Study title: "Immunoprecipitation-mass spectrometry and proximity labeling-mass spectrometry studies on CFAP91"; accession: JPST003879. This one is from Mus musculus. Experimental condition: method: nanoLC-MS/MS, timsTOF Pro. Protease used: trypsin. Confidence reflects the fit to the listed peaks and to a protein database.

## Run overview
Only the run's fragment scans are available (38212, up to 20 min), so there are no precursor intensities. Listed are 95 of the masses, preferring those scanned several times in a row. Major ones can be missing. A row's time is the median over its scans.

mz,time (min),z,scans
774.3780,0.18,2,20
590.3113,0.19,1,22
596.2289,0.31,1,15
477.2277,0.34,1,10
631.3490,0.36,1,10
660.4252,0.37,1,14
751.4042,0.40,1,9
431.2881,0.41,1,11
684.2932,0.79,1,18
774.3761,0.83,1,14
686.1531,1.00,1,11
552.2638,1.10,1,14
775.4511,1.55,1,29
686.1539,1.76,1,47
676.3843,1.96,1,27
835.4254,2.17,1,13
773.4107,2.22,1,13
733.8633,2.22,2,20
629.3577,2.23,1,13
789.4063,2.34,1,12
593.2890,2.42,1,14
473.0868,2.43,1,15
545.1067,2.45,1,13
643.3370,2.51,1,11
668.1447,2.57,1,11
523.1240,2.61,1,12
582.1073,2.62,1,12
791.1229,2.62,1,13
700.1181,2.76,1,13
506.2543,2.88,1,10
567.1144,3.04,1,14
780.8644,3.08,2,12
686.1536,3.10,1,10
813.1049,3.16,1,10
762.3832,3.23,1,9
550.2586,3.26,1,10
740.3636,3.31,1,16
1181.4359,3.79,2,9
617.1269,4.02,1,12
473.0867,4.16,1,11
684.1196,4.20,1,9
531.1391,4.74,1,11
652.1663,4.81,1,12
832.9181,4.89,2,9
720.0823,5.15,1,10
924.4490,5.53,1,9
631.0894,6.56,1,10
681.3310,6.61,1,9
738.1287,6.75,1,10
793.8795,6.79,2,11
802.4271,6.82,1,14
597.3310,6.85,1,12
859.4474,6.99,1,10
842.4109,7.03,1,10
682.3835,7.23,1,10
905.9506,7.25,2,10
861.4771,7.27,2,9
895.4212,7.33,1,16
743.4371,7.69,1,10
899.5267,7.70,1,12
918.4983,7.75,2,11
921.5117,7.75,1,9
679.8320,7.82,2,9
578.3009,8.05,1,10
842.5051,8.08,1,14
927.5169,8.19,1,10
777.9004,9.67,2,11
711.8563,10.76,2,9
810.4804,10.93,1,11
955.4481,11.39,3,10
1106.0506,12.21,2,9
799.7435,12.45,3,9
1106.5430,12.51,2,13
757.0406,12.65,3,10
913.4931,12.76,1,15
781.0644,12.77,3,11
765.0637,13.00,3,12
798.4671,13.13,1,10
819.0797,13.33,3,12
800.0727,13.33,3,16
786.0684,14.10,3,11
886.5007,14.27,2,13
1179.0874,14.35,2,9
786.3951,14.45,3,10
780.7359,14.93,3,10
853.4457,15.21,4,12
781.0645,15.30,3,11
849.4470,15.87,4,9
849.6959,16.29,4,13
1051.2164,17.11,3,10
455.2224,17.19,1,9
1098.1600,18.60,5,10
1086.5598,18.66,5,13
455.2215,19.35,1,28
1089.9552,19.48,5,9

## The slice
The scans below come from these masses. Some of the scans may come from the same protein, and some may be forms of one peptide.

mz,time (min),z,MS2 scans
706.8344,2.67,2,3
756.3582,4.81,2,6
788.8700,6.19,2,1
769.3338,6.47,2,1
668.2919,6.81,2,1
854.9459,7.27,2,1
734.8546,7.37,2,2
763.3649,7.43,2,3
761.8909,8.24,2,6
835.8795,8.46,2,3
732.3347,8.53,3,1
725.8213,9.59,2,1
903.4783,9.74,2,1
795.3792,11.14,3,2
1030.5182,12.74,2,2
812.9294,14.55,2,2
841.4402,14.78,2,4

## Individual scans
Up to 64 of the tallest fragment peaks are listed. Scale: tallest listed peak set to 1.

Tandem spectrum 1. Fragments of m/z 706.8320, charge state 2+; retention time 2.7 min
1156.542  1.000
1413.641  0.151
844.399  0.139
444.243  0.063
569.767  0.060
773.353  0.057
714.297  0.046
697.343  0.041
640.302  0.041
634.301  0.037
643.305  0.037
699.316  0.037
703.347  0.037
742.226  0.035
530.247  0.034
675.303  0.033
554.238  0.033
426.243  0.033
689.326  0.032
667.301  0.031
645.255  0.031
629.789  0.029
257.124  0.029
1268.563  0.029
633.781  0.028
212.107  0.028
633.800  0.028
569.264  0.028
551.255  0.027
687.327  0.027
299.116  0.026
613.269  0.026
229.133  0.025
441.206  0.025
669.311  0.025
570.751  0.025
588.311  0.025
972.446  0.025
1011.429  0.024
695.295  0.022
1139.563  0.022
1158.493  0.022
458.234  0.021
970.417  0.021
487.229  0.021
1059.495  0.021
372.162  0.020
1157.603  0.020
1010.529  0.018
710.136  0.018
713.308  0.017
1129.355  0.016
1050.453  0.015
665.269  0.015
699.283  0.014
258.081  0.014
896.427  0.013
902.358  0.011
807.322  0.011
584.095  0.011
Match: (+57.02)-AQPSQAAEEPAEK
Confidence: moderate
Fragment ions: 444.243: y4 | 773.353: y7 +AEE | 844.399: y8 +A | 972.446: y9 +Q | 1059.495: y10 +S | 530.247: y10^2 | 1156.542: y11 +P | 257.124: b2 +(+57.02)-AQ | 441.206: b4 +PS | 569.264: b5 +Q | 640.302: b6 +A | 569.767: y11-H2O^2 | 633.800: y12-H2O^2 | 551.255: b5-H2O | 634.301: y12-H2O^2 13C

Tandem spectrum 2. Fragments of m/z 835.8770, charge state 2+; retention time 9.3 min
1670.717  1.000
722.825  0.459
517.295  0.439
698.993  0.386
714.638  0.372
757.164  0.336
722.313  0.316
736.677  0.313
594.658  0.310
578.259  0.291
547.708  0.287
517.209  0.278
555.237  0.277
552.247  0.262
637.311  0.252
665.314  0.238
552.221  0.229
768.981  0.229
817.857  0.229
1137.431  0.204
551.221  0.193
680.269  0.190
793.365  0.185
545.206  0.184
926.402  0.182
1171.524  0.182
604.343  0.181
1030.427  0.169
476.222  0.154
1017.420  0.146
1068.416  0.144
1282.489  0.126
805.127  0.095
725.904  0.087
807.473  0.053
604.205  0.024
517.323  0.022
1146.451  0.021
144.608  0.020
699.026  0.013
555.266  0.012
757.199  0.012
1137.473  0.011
Match: NIYC(+57.02)LENC(+57.02)SPVSSK
Confidence: strong
Fragment ions: 517.295: y5 | 722.313: y12^2 | 551.221: b4 | 793.365: b6 +LE | 552.247: y10-NH3^2 | 1137.431: b9-NH3

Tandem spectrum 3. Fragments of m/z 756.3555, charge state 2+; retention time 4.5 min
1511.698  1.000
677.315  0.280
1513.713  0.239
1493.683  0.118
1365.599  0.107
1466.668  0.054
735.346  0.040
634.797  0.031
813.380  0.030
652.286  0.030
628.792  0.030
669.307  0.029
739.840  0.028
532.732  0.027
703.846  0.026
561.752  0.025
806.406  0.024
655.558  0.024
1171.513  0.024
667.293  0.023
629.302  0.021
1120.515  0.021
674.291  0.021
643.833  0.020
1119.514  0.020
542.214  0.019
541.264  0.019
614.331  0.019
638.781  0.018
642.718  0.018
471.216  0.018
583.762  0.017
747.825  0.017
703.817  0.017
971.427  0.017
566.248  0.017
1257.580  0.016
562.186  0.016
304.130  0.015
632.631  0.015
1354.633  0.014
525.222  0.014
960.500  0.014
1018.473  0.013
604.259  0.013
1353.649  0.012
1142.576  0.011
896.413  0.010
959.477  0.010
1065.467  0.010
Match: (+57.02)-TPHC(+57.02)FLTGHGAEK
Confidence: moderate
Fragment ions: 541.264: y5 | 959.477: y9 | 1119.514: y10 +C(+57.02) | 628.792: y11^2 +H | 1353.649: y12 +P | 677.315: y12^2 | 813.380: b6 | 971.427: b8 +TG | 1365.599: b12 | 896.413: b7-H2O | 674.291: b12-H2O^2 | 747.825: p-NH3^2 | 1511.698: p | 542.214: internal-PHC(+57.02)F | 1120.515: y10 13C

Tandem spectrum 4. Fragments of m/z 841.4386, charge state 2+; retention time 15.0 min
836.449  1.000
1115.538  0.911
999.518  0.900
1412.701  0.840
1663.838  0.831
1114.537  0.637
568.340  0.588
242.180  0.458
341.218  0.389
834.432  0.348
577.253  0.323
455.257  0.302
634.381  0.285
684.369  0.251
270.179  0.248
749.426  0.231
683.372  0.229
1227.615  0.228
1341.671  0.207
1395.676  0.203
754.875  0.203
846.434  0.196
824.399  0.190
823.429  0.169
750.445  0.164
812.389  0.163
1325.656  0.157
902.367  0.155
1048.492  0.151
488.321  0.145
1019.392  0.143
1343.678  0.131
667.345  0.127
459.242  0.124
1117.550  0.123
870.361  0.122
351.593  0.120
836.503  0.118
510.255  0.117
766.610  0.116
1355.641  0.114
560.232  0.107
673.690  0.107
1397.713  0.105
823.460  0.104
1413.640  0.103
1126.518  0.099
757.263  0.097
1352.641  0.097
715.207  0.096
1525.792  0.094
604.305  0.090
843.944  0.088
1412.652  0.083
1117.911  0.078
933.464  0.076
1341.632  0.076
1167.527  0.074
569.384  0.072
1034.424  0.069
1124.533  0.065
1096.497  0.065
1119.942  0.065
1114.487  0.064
Match: (+57.02)-VIANLDYSDFQIVK
Confidence: strong
Fragment ions: 634.381: y5 | 749.426: y6 +D | 836.449: y7 +S | 999.518: y8 +Y | 1114.537: y9 +D | 1227.615: y10 +L | 1341.671: y11 +N | 1412.701: y12 +A | 1525.792: y13 +I | 270.179: b2 +(+57.02)-VI | 341.218: b3 +A | 455.257: b4 +N | 568.340: b5 +L | 683.372: b6 +D | 846.434: b7 +Y | 933.464: b8 +S | 1048.492: b9 +D | 1395.676: y12-NH3 | 754.875: y13-NH3^2

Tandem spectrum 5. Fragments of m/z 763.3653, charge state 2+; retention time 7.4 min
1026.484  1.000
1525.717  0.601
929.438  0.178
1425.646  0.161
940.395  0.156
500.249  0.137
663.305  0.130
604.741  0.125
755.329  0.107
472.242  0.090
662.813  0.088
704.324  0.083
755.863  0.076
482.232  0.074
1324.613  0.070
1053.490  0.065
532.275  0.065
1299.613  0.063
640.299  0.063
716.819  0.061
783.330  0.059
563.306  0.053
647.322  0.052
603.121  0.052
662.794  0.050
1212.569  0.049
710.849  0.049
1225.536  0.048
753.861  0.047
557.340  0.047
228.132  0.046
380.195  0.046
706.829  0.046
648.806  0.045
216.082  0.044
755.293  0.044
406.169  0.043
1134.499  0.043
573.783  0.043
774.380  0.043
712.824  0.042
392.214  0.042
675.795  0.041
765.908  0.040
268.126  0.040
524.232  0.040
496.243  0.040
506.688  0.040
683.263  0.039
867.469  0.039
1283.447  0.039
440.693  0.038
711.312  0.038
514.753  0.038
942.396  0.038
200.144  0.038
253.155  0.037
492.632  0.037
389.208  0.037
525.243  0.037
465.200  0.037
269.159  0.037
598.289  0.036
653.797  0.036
Match: VTVGDITC(+57.02)TGEGTSK picked at isotope +1
Confidence: weak
Other contenders: (+57.02)-GLSGQPPEGC(+57.02)EIPK [very weak]
Fragment ions (top candidate): 392.214: y4 | 940.395: y9 | 1053.490: y10 +I | 1225.536: y12 +GD | 1324.613: y13 +V | 662.813: y13^2 | 1425.646: y14 +T | 472.242: b5 | 653.797: y13-H2O^2 | 704.324: y14-H2O^2 | 929.438: b9-H2O | 753.861: p-H2O^2

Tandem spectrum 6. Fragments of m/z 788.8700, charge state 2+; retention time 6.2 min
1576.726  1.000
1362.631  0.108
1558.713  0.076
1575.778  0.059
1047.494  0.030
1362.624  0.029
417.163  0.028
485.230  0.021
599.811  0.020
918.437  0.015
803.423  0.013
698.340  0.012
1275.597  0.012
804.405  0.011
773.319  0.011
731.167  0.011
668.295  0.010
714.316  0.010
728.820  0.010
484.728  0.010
Match: DVSDIEDDKDGIQK
Confidence: strong
Fragment ions: 803.423: y7 | 918.437: y8 +D | 1047.494: y9 +E | 1275.597: y11 +DI | 1362.631: y12 +S | 417.163: b4 | 1576.726: p

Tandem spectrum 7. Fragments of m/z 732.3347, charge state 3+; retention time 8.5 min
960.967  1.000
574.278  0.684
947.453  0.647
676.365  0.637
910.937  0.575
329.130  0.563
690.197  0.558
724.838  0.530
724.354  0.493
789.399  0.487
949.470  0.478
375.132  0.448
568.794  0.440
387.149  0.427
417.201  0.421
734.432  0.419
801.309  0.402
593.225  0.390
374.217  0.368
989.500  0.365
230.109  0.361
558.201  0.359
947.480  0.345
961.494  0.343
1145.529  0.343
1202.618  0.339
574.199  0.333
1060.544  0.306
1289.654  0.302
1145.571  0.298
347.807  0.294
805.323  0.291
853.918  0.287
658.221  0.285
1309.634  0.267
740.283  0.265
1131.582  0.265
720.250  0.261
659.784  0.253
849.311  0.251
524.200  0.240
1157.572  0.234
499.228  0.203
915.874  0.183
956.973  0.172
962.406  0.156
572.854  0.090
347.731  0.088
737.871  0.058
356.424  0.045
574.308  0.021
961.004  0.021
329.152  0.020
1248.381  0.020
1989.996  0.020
Match: C(+57.02)DVDETVSSAALSEETEKPK
Confidence: strong
Fragment ions: 1060.544: y9 | 1131.582: y10 +A | 1202.618: y11 +A | 1289.654: y12 +S | 910.937: y17^2 | 375.132: b3 +C(+57.02)DV | 720.250: b6 +DET | 801.309: b7-H2O

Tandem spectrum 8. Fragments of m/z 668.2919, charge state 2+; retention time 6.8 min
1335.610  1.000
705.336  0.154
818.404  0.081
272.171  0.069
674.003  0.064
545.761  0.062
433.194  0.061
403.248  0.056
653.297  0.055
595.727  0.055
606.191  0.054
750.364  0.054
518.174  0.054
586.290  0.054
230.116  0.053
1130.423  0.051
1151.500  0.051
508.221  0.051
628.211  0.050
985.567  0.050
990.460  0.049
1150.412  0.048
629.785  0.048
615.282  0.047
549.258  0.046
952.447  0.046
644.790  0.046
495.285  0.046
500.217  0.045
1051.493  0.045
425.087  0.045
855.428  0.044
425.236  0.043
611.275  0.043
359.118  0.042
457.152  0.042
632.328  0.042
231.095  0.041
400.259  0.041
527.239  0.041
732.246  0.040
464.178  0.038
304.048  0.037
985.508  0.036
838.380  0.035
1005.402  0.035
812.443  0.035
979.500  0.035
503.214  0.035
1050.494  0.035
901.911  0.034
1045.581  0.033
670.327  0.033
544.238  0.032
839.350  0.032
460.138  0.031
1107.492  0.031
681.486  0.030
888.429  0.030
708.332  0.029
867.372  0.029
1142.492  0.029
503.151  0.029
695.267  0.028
Match: TEDDGIAC(+57.02)VAER
Confidence: strong
Fragment ions: 705.336: y6 | 818.404: y7 +I | 990.460: y9 +DG | 231.095: b2 +TE | 518.174: b5 +DDG | 544.238: y10-H2O^2

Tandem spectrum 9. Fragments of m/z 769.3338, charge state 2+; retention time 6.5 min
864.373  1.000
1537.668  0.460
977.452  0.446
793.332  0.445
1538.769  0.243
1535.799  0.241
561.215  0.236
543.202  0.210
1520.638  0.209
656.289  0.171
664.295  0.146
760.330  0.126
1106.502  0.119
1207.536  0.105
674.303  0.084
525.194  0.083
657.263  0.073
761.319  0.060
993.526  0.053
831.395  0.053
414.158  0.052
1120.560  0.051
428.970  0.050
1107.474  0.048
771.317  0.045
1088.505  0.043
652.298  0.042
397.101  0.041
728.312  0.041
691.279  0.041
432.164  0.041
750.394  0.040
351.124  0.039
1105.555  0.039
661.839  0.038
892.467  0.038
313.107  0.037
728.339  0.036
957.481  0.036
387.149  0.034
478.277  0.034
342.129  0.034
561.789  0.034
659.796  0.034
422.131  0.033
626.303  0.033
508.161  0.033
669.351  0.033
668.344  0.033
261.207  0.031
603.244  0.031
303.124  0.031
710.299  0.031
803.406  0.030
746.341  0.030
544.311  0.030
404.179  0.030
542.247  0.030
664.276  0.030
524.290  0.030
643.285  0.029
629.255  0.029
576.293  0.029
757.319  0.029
Match: ESNTELAEDC(+57.02)EIK
Confidence: very strong
Fragment ions: 664.295: y5 | 793.332: y6 +E | 864.373: y7 +A | 977.452: y8 +L | 1106.502: y9 +E | 1207.536: y10 +T | 432.164: b4 | 561.215: b5 +E | 674.303: b6 +L | 1088.505: y9-H2O | 652.298: y11-H2O^2 | 414.158: b4-H2O | 543.202: b5-H2O | 656.289: b6-H2O | 657.263: b6-NH3 | 728.312: b7-NH3 | 404.179: a4 | 760.330: p-H2O^2 | 1537.668: p

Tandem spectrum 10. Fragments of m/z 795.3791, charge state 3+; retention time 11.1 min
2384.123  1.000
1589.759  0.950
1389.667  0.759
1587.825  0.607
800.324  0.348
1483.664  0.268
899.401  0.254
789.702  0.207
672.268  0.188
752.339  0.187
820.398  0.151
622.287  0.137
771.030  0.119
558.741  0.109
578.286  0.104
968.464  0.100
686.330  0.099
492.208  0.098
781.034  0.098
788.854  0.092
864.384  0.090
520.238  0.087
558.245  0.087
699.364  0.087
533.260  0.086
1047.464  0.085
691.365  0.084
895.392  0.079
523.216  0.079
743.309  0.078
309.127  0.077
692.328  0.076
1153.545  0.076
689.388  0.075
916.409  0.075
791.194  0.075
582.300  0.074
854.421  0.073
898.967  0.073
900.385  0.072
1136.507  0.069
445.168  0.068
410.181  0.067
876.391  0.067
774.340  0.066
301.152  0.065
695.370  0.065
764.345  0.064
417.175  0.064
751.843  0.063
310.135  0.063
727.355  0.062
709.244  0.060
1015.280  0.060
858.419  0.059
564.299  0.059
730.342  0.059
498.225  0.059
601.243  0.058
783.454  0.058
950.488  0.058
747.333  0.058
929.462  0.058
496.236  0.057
Match: NH(+57.02)YQAEVFSVNFAESEEAKK
Confidence: very weak
Other contenders: (+57.02)-NHYQAEVFSVNFAESEEAKK [very weak]
Fragment ions (top candidate): 691.365: y6 | 820.398: y7 +E | 309.127: b2 +NH(+57.02) | 800.324: b6 | 899.401: b7 +V | 747.333: b12^2 | 558.245: b9-H2O^2 | 558.741: b9-NH3^2 | 774.340: b13-NH3^2 | 789.702: p-NH3^3

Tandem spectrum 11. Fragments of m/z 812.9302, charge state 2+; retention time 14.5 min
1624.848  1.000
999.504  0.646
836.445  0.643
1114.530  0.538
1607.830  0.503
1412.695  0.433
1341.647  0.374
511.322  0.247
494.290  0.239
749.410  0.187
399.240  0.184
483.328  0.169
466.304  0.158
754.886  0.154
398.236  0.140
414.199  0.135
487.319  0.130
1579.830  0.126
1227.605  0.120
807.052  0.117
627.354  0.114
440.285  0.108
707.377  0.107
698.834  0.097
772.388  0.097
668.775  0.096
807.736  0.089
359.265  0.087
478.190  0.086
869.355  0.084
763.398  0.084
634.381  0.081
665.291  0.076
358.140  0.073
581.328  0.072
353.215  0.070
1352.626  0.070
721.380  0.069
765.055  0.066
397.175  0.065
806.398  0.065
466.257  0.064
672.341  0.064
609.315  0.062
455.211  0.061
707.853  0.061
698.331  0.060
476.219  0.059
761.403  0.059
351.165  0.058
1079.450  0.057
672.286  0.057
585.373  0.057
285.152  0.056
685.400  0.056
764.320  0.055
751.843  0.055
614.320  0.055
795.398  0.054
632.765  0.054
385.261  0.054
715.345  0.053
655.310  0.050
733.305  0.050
Against scan 4, the neutral mass is about 57.02 Da lighter. Shared peaks include scan 4's y5, y6, y7, y8, y9, y10, y11 and y12. Shifted by that mass: that scan's b4 to 398.236, b5 to 511.322.
Match: VIANLDYSDFQIVK
Confidence: very strong
Fragment ions: 359.265: y3 +IVK | 487.319: y4 +Q | 634.381: y5 +F | 749.410: y6 +D | 836.445: y7 +S | 999.504: y8 +Y | 1114.530: y9 +D | 1227.605: y10 +L | 614.320: y10^2 | 1341.647: y11 +N | 1412.695: y12 +A | 763.398: y13^2 +I | 398.236: b4 | 511.322: b5 +L | 698.331: y12-NH3^2 | 754.886: y13-NH3^2 | 494.290: b5-NH3 | 609.315: b6-NH3 | 772.388: b7-NH3 | 483.328: a5 | 1624.848: p | 478.190: internal-SDFQ | 698.834: y12-NH3^2 13C

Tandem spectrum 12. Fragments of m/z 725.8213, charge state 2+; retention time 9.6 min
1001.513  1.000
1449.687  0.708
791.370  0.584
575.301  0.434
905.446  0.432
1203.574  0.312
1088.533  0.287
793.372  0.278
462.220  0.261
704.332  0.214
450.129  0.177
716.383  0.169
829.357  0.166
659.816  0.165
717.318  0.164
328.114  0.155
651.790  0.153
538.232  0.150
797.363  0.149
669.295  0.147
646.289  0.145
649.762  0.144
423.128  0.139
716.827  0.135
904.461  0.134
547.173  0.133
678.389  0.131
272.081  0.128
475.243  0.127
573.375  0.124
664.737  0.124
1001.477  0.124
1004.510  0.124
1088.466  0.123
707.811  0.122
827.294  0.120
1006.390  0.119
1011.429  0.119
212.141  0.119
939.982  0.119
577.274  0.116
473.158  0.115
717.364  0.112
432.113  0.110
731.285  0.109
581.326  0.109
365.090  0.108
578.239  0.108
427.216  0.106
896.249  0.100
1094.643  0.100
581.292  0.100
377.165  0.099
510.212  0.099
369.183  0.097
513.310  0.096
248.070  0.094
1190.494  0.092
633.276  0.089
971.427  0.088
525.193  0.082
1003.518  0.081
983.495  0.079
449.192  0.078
Match: SC(+57.02)DSPLSELGEEK
Confidence: very strong
Fragment ions: 462.220: y4 | 575.301: y5 +L | 704.332: y6 +E | 791.370: y7 +S | 904.461: y8 +L | 1001.513: y9 +P | 1088.533: y10 +S | 1203.574: y11 +D | 248.070: b2 +SC(+57.02) | 450.129: b4 +DS | 547.173: b5 +P | 983.495: y9-H2O | 432.113: b4-H2O | 971.427: b9-H2O | 716.827: p-H2O^2 | 717.318: p-NH3^2 | 427.216: internal-PLSE

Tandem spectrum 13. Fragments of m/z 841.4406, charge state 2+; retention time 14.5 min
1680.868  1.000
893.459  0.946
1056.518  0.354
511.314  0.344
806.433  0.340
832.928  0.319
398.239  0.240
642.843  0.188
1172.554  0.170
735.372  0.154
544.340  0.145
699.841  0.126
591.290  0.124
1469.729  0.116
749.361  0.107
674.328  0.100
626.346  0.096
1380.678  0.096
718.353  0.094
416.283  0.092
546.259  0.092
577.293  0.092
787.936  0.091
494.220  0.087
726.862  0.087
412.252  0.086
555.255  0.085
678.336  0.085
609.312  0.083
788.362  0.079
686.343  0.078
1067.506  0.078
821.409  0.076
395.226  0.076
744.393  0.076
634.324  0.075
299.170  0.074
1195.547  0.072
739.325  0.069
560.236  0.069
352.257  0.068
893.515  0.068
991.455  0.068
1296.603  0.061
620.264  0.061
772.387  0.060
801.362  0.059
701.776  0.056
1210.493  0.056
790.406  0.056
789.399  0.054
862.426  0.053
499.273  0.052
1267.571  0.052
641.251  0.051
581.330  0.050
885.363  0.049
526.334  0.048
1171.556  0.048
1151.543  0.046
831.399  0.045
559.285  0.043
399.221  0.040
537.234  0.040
Match: none found

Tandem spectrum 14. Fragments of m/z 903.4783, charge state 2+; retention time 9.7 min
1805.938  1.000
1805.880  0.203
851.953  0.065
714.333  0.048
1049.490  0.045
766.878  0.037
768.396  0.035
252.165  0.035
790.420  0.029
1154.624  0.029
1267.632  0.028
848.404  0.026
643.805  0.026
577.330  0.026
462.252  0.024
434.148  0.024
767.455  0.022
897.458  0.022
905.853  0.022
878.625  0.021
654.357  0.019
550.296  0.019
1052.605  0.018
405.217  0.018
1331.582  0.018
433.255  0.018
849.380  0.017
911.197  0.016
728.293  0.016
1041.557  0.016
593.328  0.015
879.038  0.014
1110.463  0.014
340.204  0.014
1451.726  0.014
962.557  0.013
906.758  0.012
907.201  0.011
Match: NLKPSNIVLVNSGYC(+57.02)K
Confidence: weak
Fragment ions: 728.293: y6 | 654.357: b6 | 767.455: b7 +I | 962.557: b9-NH3

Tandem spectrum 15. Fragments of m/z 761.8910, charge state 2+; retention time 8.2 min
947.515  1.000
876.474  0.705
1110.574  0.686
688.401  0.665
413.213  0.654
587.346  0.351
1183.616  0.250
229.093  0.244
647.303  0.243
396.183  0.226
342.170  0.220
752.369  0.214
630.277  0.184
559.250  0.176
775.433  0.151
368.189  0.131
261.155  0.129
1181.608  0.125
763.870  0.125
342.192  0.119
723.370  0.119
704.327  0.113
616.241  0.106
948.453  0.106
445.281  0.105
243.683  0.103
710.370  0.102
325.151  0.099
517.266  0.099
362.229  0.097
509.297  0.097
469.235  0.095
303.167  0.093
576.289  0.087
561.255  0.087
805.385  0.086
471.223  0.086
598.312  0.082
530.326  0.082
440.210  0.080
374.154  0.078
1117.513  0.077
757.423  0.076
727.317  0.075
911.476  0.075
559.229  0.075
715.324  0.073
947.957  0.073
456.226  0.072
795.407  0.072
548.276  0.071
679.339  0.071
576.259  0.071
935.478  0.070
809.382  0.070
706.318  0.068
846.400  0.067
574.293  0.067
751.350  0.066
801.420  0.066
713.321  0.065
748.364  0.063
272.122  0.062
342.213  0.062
Match: (+57.02)-GNLAYATSTGGIVNK
Confidence: moderate
Fragment ions: 261.155: y2 +NK | 530.326: y5 +GIV | 587.346: y6 +G | 688.401: y7 +T | 775.433: y8 +S | 876.474: y9 +T | 947.515: y10 +A | 1110.574: y11 +Y | 1181.608: y12 +A | 229.093: b2 +(+57.02)-GN | 413.213: b4 +LA | 647.303: b6 +YA | 748.364: b7 +T | 342.213: y3-H2O | 757.423: y8-H2O | 325.151: b3-NH3 | 396.183: b4-NH3 | 559.250: b5-NH3 | 630.277: b6-NH3

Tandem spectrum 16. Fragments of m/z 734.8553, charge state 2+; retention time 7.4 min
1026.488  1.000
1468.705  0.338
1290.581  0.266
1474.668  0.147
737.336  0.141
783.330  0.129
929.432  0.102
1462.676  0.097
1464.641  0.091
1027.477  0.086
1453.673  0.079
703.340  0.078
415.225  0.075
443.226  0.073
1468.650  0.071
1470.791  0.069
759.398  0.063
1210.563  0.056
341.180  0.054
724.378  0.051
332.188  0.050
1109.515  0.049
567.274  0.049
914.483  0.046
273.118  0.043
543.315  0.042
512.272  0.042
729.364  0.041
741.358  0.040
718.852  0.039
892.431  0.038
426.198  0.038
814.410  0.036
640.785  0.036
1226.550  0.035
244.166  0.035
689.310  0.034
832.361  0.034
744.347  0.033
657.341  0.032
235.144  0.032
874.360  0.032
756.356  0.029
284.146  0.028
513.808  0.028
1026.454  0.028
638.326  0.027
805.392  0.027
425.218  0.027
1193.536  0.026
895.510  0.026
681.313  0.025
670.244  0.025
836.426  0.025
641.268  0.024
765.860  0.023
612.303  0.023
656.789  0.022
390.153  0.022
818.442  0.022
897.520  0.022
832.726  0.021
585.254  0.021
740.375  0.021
Match: GLSGQPPEGC(+57.02)EIPK
Confidence: strong
Fragment ions: 244.166: y2 +PK | 703.340: y6 | 929.432: y8 +PE | 1026.488: y9 +P | 443.226: b5 | 425.218: b5-H2O | 426.198: b5-NH3 | 805.392: b9-H2O | 415.225: a5 | 1468.705: p | 273.118: internal-SGQ | 670.244: internal-PPEGC(+57.02)E

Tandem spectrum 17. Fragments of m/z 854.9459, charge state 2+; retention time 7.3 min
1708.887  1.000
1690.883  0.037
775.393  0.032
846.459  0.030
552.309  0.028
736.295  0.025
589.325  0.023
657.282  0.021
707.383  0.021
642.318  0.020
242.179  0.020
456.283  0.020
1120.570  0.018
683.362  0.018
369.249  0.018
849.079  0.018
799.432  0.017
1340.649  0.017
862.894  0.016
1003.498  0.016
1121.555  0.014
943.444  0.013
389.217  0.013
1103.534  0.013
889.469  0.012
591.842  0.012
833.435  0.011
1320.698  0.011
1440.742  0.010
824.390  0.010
Match: (+57.02)-VIVSNHNLADTVQNK
Confidence: weak
Fragment ions: 389.217: y3 +QNK | 589.325: y5 +TV | 775.393: y7 +AD | 1340.649: y12 | 369.249: b3 +(+57.02)-VIV | 456.283: b4 +S | 707.383: b6 +NH | 1120.570: b10 | 1320.698: b12 +TV | 1121.555: y10-H2O | 552.309: b5-H2O | 1103.534: b10-NH3 | 1708.887: p

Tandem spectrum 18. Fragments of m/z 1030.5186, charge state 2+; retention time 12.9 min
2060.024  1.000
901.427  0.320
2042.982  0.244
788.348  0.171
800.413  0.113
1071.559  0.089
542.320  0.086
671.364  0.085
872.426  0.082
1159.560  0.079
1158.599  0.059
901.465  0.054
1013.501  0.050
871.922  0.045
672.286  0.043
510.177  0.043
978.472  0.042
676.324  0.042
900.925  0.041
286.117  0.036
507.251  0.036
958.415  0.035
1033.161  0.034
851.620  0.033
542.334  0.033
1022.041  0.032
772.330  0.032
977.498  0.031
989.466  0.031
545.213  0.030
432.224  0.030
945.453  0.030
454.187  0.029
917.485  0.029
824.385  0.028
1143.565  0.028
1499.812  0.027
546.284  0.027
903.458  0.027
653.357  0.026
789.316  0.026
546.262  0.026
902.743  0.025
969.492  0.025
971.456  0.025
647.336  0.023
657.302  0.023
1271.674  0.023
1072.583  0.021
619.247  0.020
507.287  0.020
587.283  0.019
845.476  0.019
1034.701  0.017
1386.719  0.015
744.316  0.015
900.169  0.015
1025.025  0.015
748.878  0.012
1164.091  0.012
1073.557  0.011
Match: (+57.02)-IFNNGADLSGITEENAPLK
Confidence: strong
Fragment ions: 542.334: y5 | 671.364: y6 +E | 800.413: y7 +E | 901.465: y8 +T | 1071.559: y10 +GI | 1158.599: y11 +S | 1271.674: y12 +L | 1386.719: y13 +D | 871.922: y17^2 | 945.453: y18^2 +F | 432.224: b3 +(+57.02)-IFN | 546.262: b4 +N | 989.466: b9 | 1159.560: b11 +GI | 653.357: y6-H2O | 748.878: y15-H2O^2 | 657.302: b6-NH3 | 772.330: b7-NH3 | 971.456: b9-H2O | 2060.024: p | 872.426: y17^2 13C

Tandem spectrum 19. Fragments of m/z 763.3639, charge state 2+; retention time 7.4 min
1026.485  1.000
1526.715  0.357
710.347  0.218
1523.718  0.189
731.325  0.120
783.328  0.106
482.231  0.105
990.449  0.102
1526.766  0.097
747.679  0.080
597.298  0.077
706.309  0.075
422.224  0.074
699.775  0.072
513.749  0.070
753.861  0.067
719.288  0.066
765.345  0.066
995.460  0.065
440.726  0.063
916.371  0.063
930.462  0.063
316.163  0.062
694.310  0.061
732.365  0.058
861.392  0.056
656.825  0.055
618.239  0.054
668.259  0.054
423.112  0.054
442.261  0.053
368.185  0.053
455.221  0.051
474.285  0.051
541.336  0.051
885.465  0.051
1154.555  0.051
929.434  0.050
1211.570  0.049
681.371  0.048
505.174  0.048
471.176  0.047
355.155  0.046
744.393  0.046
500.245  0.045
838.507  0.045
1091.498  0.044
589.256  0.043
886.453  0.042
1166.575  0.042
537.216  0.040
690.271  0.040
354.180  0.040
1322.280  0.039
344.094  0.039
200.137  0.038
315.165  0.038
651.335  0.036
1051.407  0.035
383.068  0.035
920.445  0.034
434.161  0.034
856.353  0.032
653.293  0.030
Match: (+57.02)-GLSGQPPEGC(+57.02)EIPK
Confidence: very weak
Fragment ions: 929.434: y8 | 1026.485: y9 +P | 513.749: y9^2 | 1154.555: y10 +Q | 1211.570: y11 +G | 315.165: b3 +(+57.02)-GLS | 500.245: b5 +GQ | 597.298: b6 +P | 354.180: b4-H2O | 482.231: b5-H2O | 200.137: a2

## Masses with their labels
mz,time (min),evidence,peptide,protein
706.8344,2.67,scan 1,(+57.02)-AQPSQAAEEPAEK (uncertain),"Psma1, if the peptide is right"
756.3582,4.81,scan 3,(+57.02)-TPHC(+57.02)FLTGHGAEK (uncertain),"Asrgl1, if the peptide is right"
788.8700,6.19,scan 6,DVSDIEDDKDGIQK,Hk2
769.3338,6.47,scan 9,ESNTELAEDC(+57.02)EIK,Kng1
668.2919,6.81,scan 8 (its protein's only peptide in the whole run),TEDDGIAC(+57.02)VAER,Cimip6 (rests on one peptide)
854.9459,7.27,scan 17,(+57.02)-VIVSNHNLADTVQNK (only a guess),"Akap3, if the peptide is right"
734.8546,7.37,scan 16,GLSGQPPEGC(+57.02)EIPK,Akap3
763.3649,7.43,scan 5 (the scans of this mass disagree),VTVGDITC(+57.02)TGEGTSK picked at isotope +1 (only a guess),"Prkra, if the peptide is right"
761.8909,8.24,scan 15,(+57.02)-GNLAYATSTGGIVNK (uncertain),"Asrgl1, if the peptide is right"
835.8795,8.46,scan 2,NIYC(+57.02)LENC(+57.02)SPVSSK,Setx
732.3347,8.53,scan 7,C(+57.02)DVDETVSSAALSEETEKPK,Btaf1
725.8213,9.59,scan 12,SC(+57.02)DSPLSELGEEK,Akap3
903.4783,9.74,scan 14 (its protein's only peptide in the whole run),NLKPSNIVLVNSGYC(+57.02)K (uncertain),"Stkld1, if the peptide is right (rests on one peptide)"
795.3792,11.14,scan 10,NH(+57.02)YQAEVFSVNFAESEEAKK (only a guess),"Serpina1a (or a close relative), if the peptide is right"
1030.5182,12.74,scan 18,(+57.02)-IFNNGADLSGITEENAPLK,Serpina1a (or a close relative)
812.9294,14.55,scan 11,VIANLDYSDFQIVK,Acyp1
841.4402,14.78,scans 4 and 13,(+57.02)-VIANLDYSDFQIVK,Acyp1

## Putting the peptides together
- Scans 12 and 16: 2 peptides of A-kinase anchor protein 3 (Akap3, O88987). These scans cover residues 698-710 and 754-767 of its 864 residues. Scans 17 and 19 may belong here too.